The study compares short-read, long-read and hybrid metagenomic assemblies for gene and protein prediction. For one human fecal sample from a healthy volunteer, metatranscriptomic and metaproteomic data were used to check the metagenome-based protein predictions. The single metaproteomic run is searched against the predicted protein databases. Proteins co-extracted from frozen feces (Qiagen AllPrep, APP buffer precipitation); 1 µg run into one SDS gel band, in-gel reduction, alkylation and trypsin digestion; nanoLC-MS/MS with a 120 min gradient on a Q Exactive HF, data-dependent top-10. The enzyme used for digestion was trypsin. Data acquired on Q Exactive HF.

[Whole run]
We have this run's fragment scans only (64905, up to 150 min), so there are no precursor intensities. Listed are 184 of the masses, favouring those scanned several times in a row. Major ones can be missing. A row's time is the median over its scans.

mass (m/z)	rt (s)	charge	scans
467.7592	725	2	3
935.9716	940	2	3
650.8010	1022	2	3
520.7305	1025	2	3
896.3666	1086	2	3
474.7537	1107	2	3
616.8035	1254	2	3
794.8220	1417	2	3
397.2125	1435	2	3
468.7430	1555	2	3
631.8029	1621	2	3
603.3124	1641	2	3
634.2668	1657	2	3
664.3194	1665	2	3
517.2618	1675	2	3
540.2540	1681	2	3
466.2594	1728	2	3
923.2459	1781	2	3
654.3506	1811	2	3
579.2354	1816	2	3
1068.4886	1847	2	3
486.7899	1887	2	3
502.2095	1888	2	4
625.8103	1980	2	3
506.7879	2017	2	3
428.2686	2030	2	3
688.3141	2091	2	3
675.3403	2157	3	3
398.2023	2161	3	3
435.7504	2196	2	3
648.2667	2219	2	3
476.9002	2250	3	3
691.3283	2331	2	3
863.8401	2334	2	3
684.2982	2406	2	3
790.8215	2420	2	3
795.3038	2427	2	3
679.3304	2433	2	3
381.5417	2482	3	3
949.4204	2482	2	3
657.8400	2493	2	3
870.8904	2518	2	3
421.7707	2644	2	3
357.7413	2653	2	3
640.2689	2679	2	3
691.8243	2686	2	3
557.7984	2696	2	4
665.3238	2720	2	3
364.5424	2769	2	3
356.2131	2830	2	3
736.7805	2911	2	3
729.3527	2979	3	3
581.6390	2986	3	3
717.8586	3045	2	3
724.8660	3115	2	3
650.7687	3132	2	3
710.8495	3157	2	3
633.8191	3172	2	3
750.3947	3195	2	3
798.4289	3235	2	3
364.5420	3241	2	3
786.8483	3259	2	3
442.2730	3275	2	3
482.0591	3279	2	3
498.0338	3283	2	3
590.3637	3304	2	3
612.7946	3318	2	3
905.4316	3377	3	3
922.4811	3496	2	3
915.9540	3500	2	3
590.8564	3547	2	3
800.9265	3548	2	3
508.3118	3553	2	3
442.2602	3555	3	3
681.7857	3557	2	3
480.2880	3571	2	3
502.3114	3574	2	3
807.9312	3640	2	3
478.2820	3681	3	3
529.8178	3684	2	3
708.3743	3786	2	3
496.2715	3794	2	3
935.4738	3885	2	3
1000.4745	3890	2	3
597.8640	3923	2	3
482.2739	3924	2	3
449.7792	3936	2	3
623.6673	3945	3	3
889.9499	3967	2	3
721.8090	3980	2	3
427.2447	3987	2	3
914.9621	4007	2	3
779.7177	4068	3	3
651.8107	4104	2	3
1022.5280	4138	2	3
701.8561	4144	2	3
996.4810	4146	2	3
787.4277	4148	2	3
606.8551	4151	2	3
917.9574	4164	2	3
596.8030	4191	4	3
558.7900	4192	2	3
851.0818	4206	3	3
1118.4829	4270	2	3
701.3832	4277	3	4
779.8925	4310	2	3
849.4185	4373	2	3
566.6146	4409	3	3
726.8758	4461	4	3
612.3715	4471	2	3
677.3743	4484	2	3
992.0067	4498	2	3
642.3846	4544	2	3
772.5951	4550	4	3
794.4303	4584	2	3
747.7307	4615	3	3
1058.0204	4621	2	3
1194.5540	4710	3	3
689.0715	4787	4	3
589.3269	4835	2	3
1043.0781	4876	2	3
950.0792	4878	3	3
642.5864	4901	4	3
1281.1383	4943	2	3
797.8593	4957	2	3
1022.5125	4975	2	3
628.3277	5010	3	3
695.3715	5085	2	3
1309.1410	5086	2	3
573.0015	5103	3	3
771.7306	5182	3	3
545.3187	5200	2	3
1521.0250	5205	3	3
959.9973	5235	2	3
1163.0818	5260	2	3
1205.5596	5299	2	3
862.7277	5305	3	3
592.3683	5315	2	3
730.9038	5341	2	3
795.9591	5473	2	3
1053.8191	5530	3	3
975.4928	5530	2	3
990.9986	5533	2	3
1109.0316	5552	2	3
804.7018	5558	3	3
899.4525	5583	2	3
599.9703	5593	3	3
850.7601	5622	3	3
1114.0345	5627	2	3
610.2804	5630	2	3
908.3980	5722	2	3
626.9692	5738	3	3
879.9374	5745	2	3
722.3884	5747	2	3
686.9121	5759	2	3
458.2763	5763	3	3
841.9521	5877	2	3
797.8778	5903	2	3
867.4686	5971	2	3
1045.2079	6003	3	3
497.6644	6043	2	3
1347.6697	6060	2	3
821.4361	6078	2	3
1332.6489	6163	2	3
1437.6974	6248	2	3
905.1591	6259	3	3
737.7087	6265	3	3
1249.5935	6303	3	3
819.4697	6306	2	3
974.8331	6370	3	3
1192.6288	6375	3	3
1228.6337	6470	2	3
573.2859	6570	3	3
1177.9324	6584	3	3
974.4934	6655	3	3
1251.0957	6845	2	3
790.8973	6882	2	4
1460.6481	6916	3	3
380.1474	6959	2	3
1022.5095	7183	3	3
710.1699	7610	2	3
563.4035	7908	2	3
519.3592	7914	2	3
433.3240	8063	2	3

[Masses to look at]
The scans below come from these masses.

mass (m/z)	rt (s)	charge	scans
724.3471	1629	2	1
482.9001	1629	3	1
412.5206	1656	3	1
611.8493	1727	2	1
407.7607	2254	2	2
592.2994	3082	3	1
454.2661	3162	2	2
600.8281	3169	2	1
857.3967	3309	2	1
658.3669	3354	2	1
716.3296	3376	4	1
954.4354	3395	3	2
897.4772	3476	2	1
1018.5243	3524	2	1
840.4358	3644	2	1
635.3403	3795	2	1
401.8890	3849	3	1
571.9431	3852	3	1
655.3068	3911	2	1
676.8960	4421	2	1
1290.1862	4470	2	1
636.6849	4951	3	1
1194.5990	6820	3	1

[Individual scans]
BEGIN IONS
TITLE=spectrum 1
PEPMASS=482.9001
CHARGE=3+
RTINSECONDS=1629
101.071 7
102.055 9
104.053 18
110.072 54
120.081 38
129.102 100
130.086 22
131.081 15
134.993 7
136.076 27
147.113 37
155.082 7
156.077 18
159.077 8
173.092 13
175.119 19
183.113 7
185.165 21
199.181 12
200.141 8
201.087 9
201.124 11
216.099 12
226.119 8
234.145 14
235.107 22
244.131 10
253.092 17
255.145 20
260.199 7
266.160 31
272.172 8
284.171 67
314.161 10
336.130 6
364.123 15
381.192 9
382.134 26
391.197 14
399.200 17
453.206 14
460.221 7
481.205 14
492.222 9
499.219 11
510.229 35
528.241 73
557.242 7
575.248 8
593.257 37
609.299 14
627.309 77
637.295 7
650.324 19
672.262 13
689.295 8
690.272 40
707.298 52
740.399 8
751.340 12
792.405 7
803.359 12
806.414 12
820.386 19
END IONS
Fragment annotation: 147.113: y1 +K; 284.171: y2 +H; 399.200: y3 +D; 528.241: y4 +E; 627.309: y5 +V; 314.161: y5++; 740.399: y6 +L; 244.131: b2 +KD; 391.197: b3 +F; 593.257: b5 +SD; 707.298: b6 +N; 820.386: b7 +L; 129.102: y1-H2O; 130.086: y1-NH3; 266.160: y2-H2O; 381.192: y3-H2O; 510.229: y4-H2O; 609.299: y5-H2O; 226.119: b2-H2O; 575.248: b5-H2O; 689.295: b6-H2O; 690.272: b6-NH3; 803.359: b7-NH3; 235.107: int. FS; 253.092: int. DH; 364.123: int. EDH-H2O; 382.134: int. EDH; 481.205: int. VEDH; 102.055: imm(E); 110.072: imm(H); 120.081: imm(F)
Match: KDFSDNLVEDHK
Match probability: 0.99

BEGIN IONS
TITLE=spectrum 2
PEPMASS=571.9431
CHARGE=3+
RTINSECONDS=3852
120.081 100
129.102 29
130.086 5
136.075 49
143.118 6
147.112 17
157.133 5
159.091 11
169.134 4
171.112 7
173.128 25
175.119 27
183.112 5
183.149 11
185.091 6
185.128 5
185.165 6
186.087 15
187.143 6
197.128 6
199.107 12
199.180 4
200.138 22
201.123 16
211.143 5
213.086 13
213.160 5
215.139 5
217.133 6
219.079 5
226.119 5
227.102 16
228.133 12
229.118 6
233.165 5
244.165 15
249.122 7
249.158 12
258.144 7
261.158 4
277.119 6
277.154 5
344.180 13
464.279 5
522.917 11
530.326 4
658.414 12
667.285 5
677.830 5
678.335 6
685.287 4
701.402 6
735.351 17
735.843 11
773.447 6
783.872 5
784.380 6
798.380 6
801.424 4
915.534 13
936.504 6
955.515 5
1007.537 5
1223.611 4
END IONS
Fragment annotation: 175.119: y1 +R; 530.326: y4 +ELI; 658.414: y5 +K; 773.447: y6 +D; 936.504: y7 +Y; 1007.537: y8 +A; 1223.611: y10 +SE; 677.830: y11++ +M; 735.351: y12++ +D; 783.872: y13++ +P; 522.917: y13+++; 217.133: a2; 120.081: imm(F); 136.075: imm(Y); 678.335: y11++ 13C; 784.380: y13++ 13C
Match: FPDMSEAYDKELIR
Match probability: 0.99

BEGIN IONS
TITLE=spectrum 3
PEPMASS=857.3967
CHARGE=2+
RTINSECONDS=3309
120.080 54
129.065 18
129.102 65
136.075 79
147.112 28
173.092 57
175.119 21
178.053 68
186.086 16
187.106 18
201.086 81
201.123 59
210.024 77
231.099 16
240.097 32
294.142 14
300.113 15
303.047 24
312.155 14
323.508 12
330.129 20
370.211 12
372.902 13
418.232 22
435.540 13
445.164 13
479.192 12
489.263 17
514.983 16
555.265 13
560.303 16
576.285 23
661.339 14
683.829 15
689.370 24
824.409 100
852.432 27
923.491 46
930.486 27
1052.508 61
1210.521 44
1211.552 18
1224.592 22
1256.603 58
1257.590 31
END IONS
Fragment annotation: 147.112: y1 +K; 418.232: y4 +EAA; 489.263: y5 +A; 560.303: y6 +A; 661.339: y7 +T; 824.409: y8 +Y; 923.491: y9 +V; 1052.508: y10 +E; 1256.603: y12 +GF; 201.086: b2 +AE; 330.129: b3 +E; 129.102: y1-H2O; 201.123: y2-NH3; 683.829: y13-H2O++; 173.092: a2; 186.086: int. QG; 120.080: imm(F); 136.075: imm(Y)
Match: AEEQGFEVYTAAEAAK
Match probability: 0.90

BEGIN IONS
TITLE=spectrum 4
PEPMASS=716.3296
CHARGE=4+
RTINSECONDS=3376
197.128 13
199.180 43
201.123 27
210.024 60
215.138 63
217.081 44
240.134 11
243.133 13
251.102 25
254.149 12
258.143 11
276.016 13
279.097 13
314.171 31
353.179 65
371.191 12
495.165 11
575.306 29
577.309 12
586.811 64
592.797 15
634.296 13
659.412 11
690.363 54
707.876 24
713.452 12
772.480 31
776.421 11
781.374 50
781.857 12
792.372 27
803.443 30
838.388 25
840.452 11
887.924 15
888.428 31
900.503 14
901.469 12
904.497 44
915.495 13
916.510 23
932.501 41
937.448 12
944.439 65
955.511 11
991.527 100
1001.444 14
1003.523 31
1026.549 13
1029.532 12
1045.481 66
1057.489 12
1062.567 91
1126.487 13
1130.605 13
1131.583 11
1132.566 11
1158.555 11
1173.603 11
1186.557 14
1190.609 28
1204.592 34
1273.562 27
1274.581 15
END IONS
Fragment annotation: 634.296: y5; 781.374: y6 +F; 944.439: y7 +Y; 1045.481: y8 +T; 1158.555: y9 +L; 217.081: b2 +TD; 495.165: b4 +YD
Match: TDYDLTQHQNVSGQDLTYFDDEKK picked at isotope +2
Match probability: 0.80
Competing matches: TDYDLTQHQN[+0.9840]VSGQDLTYFDDEKK picked at isotope +1 (0.05)

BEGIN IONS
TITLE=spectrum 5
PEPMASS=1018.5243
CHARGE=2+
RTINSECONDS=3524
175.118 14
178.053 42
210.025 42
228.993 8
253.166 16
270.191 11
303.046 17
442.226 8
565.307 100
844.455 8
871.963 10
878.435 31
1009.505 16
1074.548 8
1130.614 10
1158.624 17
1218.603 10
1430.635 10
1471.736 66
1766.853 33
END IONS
Fragment annotation: 175.118: y1 +R; 565.307: y5; 878.435: y8 +PTD; 1766.853: y16; 270.191: b2 +VR[+14.0157]; 1471.736: b13; 253.166: b2-NH3
Match: VR[+14.0157]PEFVVSTEPTDGGIYR
Match probability: 0.40

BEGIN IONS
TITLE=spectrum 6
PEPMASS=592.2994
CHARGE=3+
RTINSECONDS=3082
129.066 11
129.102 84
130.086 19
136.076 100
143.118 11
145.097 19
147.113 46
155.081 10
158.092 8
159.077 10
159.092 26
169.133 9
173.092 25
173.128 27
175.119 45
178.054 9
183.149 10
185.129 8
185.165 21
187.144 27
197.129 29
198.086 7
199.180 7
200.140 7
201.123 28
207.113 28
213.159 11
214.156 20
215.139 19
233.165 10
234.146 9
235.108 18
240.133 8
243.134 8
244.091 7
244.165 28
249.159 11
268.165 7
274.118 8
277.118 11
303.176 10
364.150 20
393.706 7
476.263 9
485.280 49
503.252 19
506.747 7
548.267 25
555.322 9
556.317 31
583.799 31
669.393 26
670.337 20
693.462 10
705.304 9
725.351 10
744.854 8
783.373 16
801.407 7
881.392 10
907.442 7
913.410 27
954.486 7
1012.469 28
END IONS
Fragment annotation: 147.113: y1 +K; 234.146: y2 +S; 670.337: y6; 913.410: y8 +DQ; 1012.469: y9 +V; 506.747: y9++; 744.854: y13++; 801.407: y14++ +L; 173.092: b2 +AT; 129.102: y1-H2O; 130.086: y1-NH3; 155.081: b2-H2O; 268.165: b3-H2O; 145.097: a2
Match: ATLSFELVDQHNNASK picked at isotope +1
Match probability: 0.90

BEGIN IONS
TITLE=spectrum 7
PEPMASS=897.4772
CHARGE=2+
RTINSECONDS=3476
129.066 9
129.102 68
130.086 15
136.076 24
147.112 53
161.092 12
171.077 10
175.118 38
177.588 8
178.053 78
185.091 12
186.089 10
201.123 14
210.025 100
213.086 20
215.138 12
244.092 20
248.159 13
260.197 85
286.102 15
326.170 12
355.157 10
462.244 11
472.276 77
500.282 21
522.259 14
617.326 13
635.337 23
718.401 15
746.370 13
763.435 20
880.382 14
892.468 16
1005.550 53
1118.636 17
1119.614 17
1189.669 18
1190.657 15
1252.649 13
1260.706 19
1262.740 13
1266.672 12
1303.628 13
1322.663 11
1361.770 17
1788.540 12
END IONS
Fragment annotation: 147.112: y1 +K; 260.197: y2 +L; 472.276: y4 +PD; 635.337: y5 +Y; 763.435: y6 +K; 892.468: y7 +E; 1005.550: y8 +L; 1118.636: y9 +L; 1189.669: y10 +A; 1260.706: y11 +A; 1361.770: y12 +T; 129.102: y1-H2O; 130.086: y1-NH3; 617.326: y5-H2O; 171.077: b2-H2O; 286.102: b3-H2O; 1303.628: b12-H2O; 161.092: a2; 185.091: int. PD-CO; 213.086: int. PD; 244.092: int. DQ; 326.170: int. PDL; 136.076: imm(Y)
Match: STDQTAALLEKYPDLK picked at isotope +1
Match probability: 0.99

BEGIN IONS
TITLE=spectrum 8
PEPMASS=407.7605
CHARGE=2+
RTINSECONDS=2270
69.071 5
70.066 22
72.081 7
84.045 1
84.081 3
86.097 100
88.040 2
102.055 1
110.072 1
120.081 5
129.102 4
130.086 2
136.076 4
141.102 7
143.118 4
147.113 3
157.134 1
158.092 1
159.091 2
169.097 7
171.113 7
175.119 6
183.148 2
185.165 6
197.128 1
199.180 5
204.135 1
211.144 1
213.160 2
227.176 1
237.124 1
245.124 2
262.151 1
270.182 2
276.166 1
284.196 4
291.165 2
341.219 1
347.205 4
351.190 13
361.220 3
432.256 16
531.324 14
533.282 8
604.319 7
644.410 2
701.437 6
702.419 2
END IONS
Fragment annotation: 175.119: y1 +R; 262.151: y2 +S; 361.220: y3 +V; 432.256: y4 +A; 531.324: y5 +V; 644.410: y6 +I; 701.437: y7 +G; 171.113: b2 +IG; 284.196: b3 +I; 158.092: y1-NH3; 245.124: y2-NH3; 143.118: a2; 185.165: int. IV-CO; 213.160: int. IV; 270.182: int. GIV; 341.219: int. GIVA; 72.081: imm(V); 86.097: imm(L/I)
Match: IGIVAVSR
Match probability: 0.50
Competing matches: LGIVAVSR (0.50)

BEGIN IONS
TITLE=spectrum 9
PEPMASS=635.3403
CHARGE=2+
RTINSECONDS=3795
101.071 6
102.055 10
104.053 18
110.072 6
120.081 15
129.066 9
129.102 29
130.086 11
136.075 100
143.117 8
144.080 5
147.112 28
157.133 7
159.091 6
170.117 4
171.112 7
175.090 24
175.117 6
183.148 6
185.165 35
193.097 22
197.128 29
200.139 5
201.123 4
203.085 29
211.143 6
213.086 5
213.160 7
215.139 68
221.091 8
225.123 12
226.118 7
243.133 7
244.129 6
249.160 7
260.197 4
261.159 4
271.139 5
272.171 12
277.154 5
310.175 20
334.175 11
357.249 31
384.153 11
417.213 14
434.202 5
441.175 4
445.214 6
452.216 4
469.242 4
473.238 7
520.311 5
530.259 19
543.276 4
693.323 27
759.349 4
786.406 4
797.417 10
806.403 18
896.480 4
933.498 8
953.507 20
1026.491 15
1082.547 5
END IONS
Fragment annotation: 147.112: y1 +K; 260.197: y2 +I; 357.249: y3 +P; 520.311: y4 +Y; 797.417: y6 +NY; 203.085: b2 +MA; 129.102: y1-H2O; 130.086: y1-NH3; 175.090: a2; 441.175: int. NYY; 104.053: imm(M); 136.075: imm(Y)
Match: MAVGLNYYPIK picked at isotope +1
Match probability: 0.99

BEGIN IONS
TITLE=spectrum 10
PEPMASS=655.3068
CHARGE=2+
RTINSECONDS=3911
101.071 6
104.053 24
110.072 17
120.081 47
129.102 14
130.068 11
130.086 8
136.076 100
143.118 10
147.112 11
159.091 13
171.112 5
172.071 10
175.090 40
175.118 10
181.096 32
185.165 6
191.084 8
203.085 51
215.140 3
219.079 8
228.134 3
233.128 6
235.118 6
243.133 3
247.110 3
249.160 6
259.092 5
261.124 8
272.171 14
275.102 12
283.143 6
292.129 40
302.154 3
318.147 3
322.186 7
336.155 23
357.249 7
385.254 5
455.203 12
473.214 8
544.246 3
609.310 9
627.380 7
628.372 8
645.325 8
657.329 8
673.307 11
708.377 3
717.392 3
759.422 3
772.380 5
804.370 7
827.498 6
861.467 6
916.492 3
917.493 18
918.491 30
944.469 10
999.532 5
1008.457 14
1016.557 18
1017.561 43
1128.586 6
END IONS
Fragment annotation: 336.155: y3 +PYG; 473.214: y4 +H; 544.246: y5 +A; 657.329: y6 +L; 804.370: y7 +M[+15.9949]; 1008.457: y9 +GF; 203.085: b2 +MA; 302.154: b3 +V; 318.147: y3-H2O; 455.203: y4-H2O; 175.090: a2; 143.118: int. AV-CO; 171.112: int. AV; 228.134: int. AVG; 235.118: int. HP; 261.124: int. M[+15.9949]L; 322.186: int. LAH; 104.053: imm(M); 110.072: imm(H); 120.081: imm(F); 136.076: imm(Y)
Match: MAVGFM[+15.9949]LAHPYG
Match probability: 0.99

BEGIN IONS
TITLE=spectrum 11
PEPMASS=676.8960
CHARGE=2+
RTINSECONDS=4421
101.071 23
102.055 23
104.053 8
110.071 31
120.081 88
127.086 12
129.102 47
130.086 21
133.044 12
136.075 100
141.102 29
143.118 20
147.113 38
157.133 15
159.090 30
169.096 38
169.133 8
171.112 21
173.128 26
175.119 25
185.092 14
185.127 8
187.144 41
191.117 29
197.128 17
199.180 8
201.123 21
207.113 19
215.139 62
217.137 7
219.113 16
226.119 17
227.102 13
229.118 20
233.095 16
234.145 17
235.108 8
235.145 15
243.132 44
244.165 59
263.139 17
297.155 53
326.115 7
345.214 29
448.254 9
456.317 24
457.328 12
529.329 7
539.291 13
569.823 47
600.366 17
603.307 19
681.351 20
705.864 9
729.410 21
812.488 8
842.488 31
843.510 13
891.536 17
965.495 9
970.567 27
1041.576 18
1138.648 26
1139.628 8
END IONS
Fragment annotation: 147.113: y1 +K; 244.165: y2 +P; 345.214: y3 +T; 529.329: y5 +AI; 600.366: y6 +A; 729.410: y7 +E; 842.488: y8 +L; 970.567: y9 +Q; 1041.576: y10 +A; 1138.648: y11 +P; 569.823: y11++; 215.139: b2 +IT; 129.102: y1-H2O; 130.086: y1-NH3; 197.128: b2-H2O; 187.144: a2; 297.155: int. PAQ; 101.071: imm(Q); 102.055: imm(E)
Match: ITPAQLEAAITPK
Match probability: 0.99

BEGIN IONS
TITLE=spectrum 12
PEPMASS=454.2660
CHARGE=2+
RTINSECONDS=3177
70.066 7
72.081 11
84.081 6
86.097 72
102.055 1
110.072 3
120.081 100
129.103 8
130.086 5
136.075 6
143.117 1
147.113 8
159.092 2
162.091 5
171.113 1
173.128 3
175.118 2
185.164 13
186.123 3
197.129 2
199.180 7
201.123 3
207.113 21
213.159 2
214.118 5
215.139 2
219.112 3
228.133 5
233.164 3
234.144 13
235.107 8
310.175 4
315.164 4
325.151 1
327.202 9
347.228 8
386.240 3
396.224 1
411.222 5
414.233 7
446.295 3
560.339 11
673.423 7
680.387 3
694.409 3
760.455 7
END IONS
Fragment annotation: 147.113: y1 +K; 234.144: y2 +S; 347.228: y3 +I; 446.295: y4 +V; 560.339: y5 +N; 673.423: y6 +I; 760.455: y7 +S; 235.107: b2 +FS; 129.103: y1-H2O; 130.086: y1-NH3; 215.139: y4-NH3++; 207.113: a2; 173.128: int. SI-CO; 185.164: int. VI-CO; 186.123: int. NV-CO; 201.123: int. SI; 213.159: int. VI; 214.118: int. NV; 228.133: int. IN; 315.164: int. SIN; 327.202: int. INV; 414.233: int. SINV; 72.081: imm(V); 84.081: imm(K-NH3); 86.097: imm(L/I); 120.081: imm(F)
Match: FSINVISK
Match probability: 0.99

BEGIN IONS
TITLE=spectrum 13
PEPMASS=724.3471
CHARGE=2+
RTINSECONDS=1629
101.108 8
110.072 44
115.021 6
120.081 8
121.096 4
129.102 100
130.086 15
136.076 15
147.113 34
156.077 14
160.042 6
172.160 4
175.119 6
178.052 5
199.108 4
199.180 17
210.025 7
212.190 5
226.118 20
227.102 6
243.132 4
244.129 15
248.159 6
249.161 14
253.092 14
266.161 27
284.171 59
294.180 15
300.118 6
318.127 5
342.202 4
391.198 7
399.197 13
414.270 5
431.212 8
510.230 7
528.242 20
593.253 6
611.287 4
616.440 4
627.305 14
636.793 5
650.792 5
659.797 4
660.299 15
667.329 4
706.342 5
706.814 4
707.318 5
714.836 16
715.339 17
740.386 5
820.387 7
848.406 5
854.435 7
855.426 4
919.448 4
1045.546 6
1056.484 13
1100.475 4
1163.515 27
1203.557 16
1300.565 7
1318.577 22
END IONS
Fragment annotation: 147.113: y1 +K; 284.171: y2 +H; 399.197: y3 +D; 528.242: y4 +E; 627.305: y5 +V; 740.386: y6 +L; 854.435: y7 +N; 1056.484: y9 +SD; 1203.557: y10 +F; 1318.577: y11 +D; 659.797: y11++; 244.129: b2 +KD; 391.198: b3 +F; 593.253: b5 +SD; 820.387: b7 +NL; 919.448: b8 +V; 1163.515: b10 +ED; 1300.565: b11 +H; 650.792: b11++; 129.102: y1-H2O; 130.086: y1-NH3; 266.161: y2-H2O; 510.230: y4-H2O; 226.118: b2-H2O; 227.102: b2-NH3; 101.108: a1; 714.836: parent-H2O++; 715.339: parent-NH3++; 253.092: int. DH; 342.202: int. LVE; 110.072: imm(H); 120.081: imm(F); 660.299: y11++ 13C
Match: KDFSDNLVEDHK picked at isotope +1
Match probability: 0.99

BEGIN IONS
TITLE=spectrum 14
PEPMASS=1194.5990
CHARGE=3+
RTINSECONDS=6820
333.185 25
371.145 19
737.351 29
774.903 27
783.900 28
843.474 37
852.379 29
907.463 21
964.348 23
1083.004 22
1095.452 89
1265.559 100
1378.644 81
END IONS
Fragment annotation: 333.185: y3 +TGR; 737.351: y7; 852.379: y8 +D; 1095.452: y10 +EN; 1265.559: y12 +AV; 1378.644: y13 +I; 843.474: b9
Match: IQGIGAGFVPDVLDTTVYDEIIAVENDDAFATGR
Match probability: 0.60

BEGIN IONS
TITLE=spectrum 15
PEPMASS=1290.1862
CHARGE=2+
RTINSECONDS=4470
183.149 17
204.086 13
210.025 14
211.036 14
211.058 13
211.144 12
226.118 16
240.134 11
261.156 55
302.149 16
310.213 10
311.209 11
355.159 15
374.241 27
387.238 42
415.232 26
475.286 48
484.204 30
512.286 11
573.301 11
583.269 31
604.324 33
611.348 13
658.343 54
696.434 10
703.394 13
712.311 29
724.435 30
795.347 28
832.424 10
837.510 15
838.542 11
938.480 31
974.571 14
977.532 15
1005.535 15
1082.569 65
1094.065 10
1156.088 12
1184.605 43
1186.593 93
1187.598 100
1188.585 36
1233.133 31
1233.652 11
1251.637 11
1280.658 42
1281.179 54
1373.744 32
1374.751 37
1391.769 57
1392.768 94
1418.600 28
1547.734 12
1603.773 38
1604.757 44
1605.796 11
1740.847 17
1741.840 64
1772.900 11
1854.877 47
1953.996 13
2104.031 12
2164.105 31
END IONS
Fragment annotation: 261.156: y2 +NK; 374.241: y3 +I; 475.286: y4 +T; 604.324: y5 +E; 703.394: y6 +V; 1187.598: y10; 1547.734: y14; 1604.757: y15 +G; 1741.840: y16 +H; 1854.877: y17 +L; 1953.996: y18 +V; 2164.105: y20 +PI; 1082.569: y20++; 1156.088: y21++ +F; 1184.605: y22++ +G; 1233.133: y23++ +P; 211.144: b2 +LP; 415.232: b4 +GF; 512.286: b5 +P; 724.435: b7 +IV; 837.510: b8 +L; 974.571: b9 +H; 1391.769: b14; 938.480: b18++; 2104.031: b20 +VE; 1373.744: b14-H2O; 1094.065: b21-H2O++; 183.149: a2; 387.238: a4; 1280.658: parent-H2O++; 1281.179: parent-NH3++; 302.149: int. PGF; 310.213: int. PIV; 1374.751: b14-H2O 13C; 1392.768: b14 13C
Match: LPGFPIVLHGSSSVPEEEVETINK picked at isotope +1
Match probability: 0.99

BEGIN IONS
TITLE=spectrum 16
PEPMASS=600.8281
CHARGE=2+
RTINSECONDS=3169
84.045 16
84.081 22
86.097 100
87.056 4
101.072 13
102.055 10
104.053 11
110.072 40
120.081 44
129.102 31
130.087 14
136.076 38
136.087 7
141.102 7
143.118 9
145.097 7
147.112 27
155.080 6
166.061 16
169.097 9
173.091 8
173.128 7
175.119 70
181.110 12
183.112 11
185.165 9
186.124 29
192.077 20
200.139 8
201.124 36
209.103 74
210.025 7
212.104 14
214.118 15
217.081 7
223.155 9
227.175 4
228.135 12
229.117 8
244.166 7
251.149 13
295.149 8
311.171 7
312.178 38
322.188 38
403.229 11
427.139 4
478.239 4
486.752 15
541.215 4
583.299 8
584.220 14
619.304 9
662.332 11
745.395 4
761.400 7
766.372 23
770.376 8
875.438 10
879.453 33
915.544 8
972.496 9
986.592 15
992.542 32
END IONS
Fragment annotation: 175.119: y1 +R; 403.229: y3 +LD; 619.304: y5 +TD; 766.372: y6 +F; 879.453: y7 +L; 992.542: y8 +L; 209.103: b2 +AH; 322.188: b3 +L; 181.110: a2; 201.124: int. DL-CO; 217.081: int. TD; 223.155: int. HL-CO; 227.175: int. LL; 229.117: int. DL; 251.149: int. HL; 86.097: imm(L/I); 110.072: imm(H); 120.081: imm(F)
Match: AHLLFTDLDR
Match probability: 0.60
Competing matches: AHLLFTDIDR (0.25)

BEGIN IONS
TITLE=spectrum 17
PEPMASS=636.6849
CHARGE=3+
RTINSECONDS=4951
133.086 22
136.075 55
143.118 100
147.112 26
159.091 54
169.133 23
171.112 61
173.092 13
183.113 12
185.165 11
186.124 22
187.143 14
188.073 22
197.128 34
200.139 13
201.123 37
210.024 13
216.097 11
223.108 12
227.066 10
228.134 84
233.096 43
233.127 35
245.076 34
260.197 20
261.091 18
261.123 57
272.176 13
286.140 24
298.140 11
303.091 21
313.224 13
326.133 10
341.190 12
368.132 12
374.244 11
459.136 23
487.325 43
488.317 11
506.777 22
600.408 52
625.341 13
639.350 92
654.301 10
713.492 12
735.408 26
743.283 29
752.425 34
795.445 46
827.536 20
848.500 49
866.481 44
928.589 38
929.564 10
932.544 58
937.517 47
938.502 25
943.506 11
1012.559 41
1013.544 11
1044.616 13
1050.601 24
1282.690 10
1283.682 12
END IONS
Fragment annotation: 147.112: y1 +K; 341.190: y3 +HG; 625.341: y6 +GNI; 795.445: y8 +GI; 866.481: y9 +A; 937.517: y10 +A; 1050.601: y11 +L; 1282.690: y13 +TM; 171.112: b2 +AV; 186.124: y2-H2O; 143.118: a2; 228.134: int. GIG; 286.140: int. VAD
Match: AVADLGVTMLAAGIGNIHGK
Match probability: 0.90
Apparently also in the isolation window: EDVTNIILNLK/2 at m/z 636.36, with 245.076: b2; 260.197: y2; 487.325: y4; 600.408: y5; 713.492: y6; 827.536: y7

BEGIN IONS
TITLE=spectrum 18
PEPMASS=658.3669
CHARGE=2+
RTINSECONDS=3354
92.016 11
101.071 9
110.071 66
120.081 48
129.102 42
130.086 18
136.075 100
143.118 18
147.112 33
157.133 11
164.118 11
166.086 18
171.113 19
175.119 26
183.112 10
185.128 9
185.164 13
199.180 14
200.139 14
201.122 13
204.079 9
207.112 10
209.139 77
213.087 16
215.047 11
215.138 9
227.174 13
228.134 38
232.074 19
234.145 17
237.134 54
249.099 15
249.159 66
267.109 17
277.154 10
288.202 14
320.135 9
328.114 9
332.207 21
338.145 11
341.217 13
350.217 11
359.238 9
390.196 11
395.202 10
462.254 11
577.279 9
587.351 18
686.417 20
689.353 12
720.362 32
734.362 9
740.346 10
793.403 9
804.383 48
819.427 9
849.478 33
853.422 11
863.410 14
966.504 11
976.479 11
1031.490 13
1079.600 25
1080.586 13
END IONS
Fragment annotation: 147.112: y1 +K; 234.145: y2 +S; 462.254: y4 +DL; 577.279: y5 +D; 740.346: y6 +Y; 853.422: y7 +I; 966.504: y8 +I; 1079.600: y9 +L; 237.134: b2 +HV; 350.217: b3 +L; 129.102: y1-H2O; 130.086: y1-NH3; 332.207: b3-H2O; 209.139: a2; 110.071: imm(H); 136.075: imm(Y)
Match: HVLIIYDDLSK
Match probability: 0.99

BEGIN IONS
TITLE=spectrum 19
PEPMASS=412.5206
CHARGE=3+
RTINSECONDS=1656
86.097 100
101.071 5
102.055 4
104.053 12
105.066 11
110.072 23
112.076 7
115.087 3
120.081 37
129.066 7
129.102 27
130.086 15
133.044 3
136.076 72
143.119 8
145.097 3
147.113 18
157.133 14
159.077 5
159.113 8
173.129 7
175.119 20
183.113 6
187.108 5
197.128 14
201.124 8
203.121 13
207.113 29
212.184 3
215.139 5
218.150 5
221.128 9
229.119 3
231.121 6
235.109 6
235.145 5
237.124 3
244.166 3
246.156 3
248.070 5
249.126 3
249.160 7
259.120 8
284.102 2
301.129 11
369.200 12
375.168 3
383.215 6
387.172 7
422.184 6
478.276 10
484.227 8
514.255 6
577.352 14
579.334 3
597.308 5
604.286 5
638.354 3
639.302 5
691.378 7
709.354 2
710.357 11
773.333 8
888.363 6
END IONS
Fragment annotation: 175.119: y1 +R; 246.156: y2 +A; 383.215: y3 +H; 514.255: y4 +M; 773.333: y7 +GSD; 387.172: y7++; 888.363: y8 +D; 235.109: b2 +AY; 207.113: a2; 201.124: int. LD-CO; 229.119: int. LD; 86.097: imm(L/I); 104.053: imm(M); 110.072: imm(H); 136.076: imm(Y)
Match: AYLDGSDMHAR
Match probability: 0.99

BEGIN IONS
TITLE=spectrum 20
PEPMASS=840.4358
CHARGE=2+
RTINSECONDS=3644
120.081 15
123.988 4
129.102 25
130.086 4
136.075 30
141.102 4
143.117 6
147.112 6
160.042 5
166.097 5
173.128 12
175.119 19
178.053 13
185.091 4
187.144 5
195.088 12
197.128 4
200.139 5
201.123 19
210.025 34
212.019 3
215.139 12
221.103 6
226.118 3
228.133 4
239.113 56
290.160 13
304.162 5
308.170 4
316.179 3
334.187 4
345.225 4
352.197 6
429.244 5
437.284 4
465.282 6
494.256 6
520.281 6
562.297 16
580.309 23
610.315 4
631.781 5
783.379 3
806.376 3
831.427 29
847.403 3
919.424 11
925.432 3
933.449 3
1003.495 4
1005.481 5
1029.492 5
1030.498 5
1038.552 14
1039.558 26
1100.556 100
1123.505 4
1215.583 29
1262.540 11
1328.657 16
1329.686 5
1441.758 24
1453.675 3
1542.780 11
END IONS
Fragment annotation: 147.112: y1 +K; 1215.583: y10; 1328.657: y11 +I; 1441.758: y12 +L; 1542.780: y13 +T; 239.113: b2 +HT; 352.197: b3 +L; 465.282: b4 +I; 129.102: y1-H2O; 130.086: y1-NH3; 221.103: b2-H2O; 334.187: b3-H2O; 437.284: a4; 831.427: parent-H2O++; 120.081: imm(F); 136.075: imm(Y)
Match: HTLISLNITDDYFK
Match probability: 0.85

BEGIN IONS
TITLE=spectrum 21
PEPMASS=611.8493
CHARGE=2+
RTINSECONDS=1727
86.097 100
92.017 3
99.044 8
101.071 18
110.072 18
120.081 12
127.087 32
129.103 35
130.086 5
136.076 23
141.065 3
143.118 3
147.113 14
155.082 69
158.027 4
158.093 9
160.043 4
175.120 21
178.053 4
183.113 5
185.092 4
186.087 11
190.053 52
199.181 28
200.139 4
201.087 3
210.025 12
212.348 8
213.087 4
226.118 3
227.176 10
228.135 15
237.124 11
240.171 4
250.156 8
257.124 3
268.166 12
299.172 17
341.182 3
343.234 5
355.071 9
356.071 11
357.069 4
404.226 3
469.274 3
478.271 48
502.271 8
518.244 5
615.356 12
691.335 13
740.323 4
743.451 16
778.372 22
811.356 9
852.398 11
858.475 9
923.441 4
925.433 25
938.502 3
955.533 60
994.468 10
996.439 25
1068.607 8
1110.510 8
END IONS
Fragment annotation: 175.120: y1 +R; 502.271: y4 +QQA; 615.356: y5 +L; 743.451: y6 +K; 858.475: y7 +D; 955.533: y8 +P; 478.271: y8++; 1068.607: y9 +L; 155.082: b2 +GP; 268.166: b3 +L; 158.093: y1-NH3; 938.502: y8-NH3; 469.274: y8-H2O++; 250.156: b3-H2O; 127.087: a2; 240.171: a3; 185.092: int. PD-CO; 213.087: int. PD; 257.124: int. QQ; 341.182: int. PDK; 86.097: imm(L/I); 101.071: imm(Q)
Match: GPLPDKLQQAR
Match probability: 0.99

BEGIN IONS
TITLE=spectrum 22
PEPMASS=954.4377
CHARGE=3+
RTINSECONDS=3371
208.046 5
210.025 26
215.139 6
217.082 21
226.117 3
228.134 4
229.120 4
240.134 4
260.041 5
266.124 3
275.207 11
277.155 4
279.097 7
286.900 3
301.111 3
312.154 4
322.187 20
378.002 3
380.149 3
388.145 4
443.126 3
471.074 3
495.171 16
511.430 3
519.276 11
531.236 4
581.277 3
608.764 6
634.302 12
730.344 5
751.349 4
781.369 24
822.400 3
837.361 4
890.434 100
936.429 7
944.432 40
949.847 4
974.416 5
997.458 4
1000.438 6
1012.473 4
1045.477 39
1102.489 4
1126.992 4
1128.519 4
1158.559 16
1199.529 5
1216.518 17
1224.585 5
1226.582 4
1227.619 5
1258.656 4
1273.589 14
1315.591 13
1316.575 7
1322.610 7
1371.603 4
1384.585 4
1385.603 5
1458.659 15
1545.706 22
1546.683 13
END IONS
Fragment annotation: 275.207: y2 +KK; 519.276: y4 +DE; 634.302: y5 +D; 781.369: y6 +F; 944.432: y7 +Y; 1045.477: y8 +T; 1158.559: y9 +L; 1273.589: y10 +D; 1458.659: y12 +GQ; 1545.706: y13 +S; 1012.473: y17++; 1322.610: y22++; 217.082: b2 +TD; 380.149: b3 +Y; 495.171: b4 +D; 837.361: b7 +LTQ; 974.416: b8 +H; 1102.489: b9 +Q; 1216.518: b10 +N; 608.764: b10++; 1315.591: b11 +V; 1371.603: y23-NH3++; 1385.603: b12-NH3; 215.139: int. LT; 266.124: int. QH; 279.097: int. DY; 301.111: int. GQD; 388.145: int. SGQD
Match: TDYDLTQHQNVSGQDLTYFDDEKK picked at isotope +1
Match probability: 0.99

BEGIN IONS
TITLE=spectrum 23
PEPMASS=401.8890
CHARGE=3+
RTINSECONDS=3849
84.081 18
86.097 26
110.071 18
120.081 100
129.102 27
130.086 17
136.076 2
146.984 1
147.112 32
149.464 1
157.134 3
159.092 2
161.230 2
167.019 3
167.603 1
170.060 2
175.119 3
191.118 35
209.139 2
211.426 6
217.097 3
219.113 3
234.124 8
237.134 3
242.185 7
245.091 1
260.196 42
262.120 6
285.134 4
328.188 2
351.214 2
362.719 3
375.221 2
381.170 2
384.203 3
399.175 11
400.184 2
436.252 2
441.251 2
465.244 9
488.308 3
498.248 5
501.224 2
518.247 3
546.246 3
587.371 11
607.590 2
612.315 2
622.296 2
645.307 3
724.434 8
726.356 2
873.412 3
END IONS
Fragment annotation: 147.112: y1 +K; 260.196: y2 +L; 375.221: y3 +D; 488.308: y4 +I; 587.371: y5 +V; 724.434: y6 +H; 362.719: y6++; 436.252: y7++ +F; 219.113: b2 +AF; 129.102: y1-H2O; 130.086: y1-NH3; 242.185: y2-H2O; 191.118: a2; 209.139: int. HV-CO; 234.124: int. FN-CO; 237.134: int. HV; 262.120: int. FN; 285.134: int. FH; 328.188: int. VID; 384.203: int. FHV; 399.175: int. NFH; 465.244: int. HVID; 498.248: int. NFHV; 546.246: int. FNFH; 84.081: imm(K-NH3); 86.097: imm(L/I); 110.071: imm(H); 120.081: imm(F)
Match: AFNFHVIDLK
Match probability: 0.99

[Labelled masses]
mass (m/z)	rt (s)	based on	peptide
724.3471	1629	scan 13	KDFSDNLVEDHK picked at isotope +1
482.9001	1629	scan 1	KDFSDNLVEDHK
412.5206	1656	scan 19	AYLDGSDMHAR
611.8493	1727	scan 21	GPLPDKLQQAR
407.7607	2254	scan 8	IGIVAVSR (I or L uncertain)
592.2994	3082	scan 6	ATLSFELVDQHNNASK picked at isotope +1
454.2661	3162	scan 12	FSINVISK
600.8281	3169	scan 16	AHLLFTDLDR (I or L uncertain)
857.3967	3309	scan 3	AEEQGFEVYTAAEAAK
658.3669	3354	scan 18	HVLIIYDDLSK
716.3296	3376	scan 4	TDYDLTQHQNVSGQDLTYFDDEKK picked at isotope +2 (uncertain)
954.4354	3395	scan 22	TDYDLTQHQNVSGQDLTYFDDEKK picked at isotope +1
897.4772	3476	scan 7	STDQTAALLEKYPDLK picked at isotope +1
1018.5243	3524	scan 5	VR[+14.0157]PEFVVSTEPTDGGIYR (only a guess)
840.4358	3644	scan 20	HTLISLNITDDYFK
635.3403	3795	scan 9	MAVGLNYYPIK picked at isotope +1
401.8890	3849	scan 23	AFNFHVIDLK
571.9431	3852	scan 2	FPDMSEAYDKELIR
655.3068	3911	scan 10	MAVGFM[+15.9949]LAHPYG
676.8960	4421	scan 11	ITPAQLEAAITPK
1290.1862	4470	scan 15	LPGFPIVLHGSSSVPEEEVETINK picked at isotope +1
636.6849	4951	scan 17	AVADLGVTMLAAGIGNIHGK
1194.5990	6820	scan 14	IQGIGAGFVPDVLDTTVYDEIIAVENDDAFATGR (uncertain)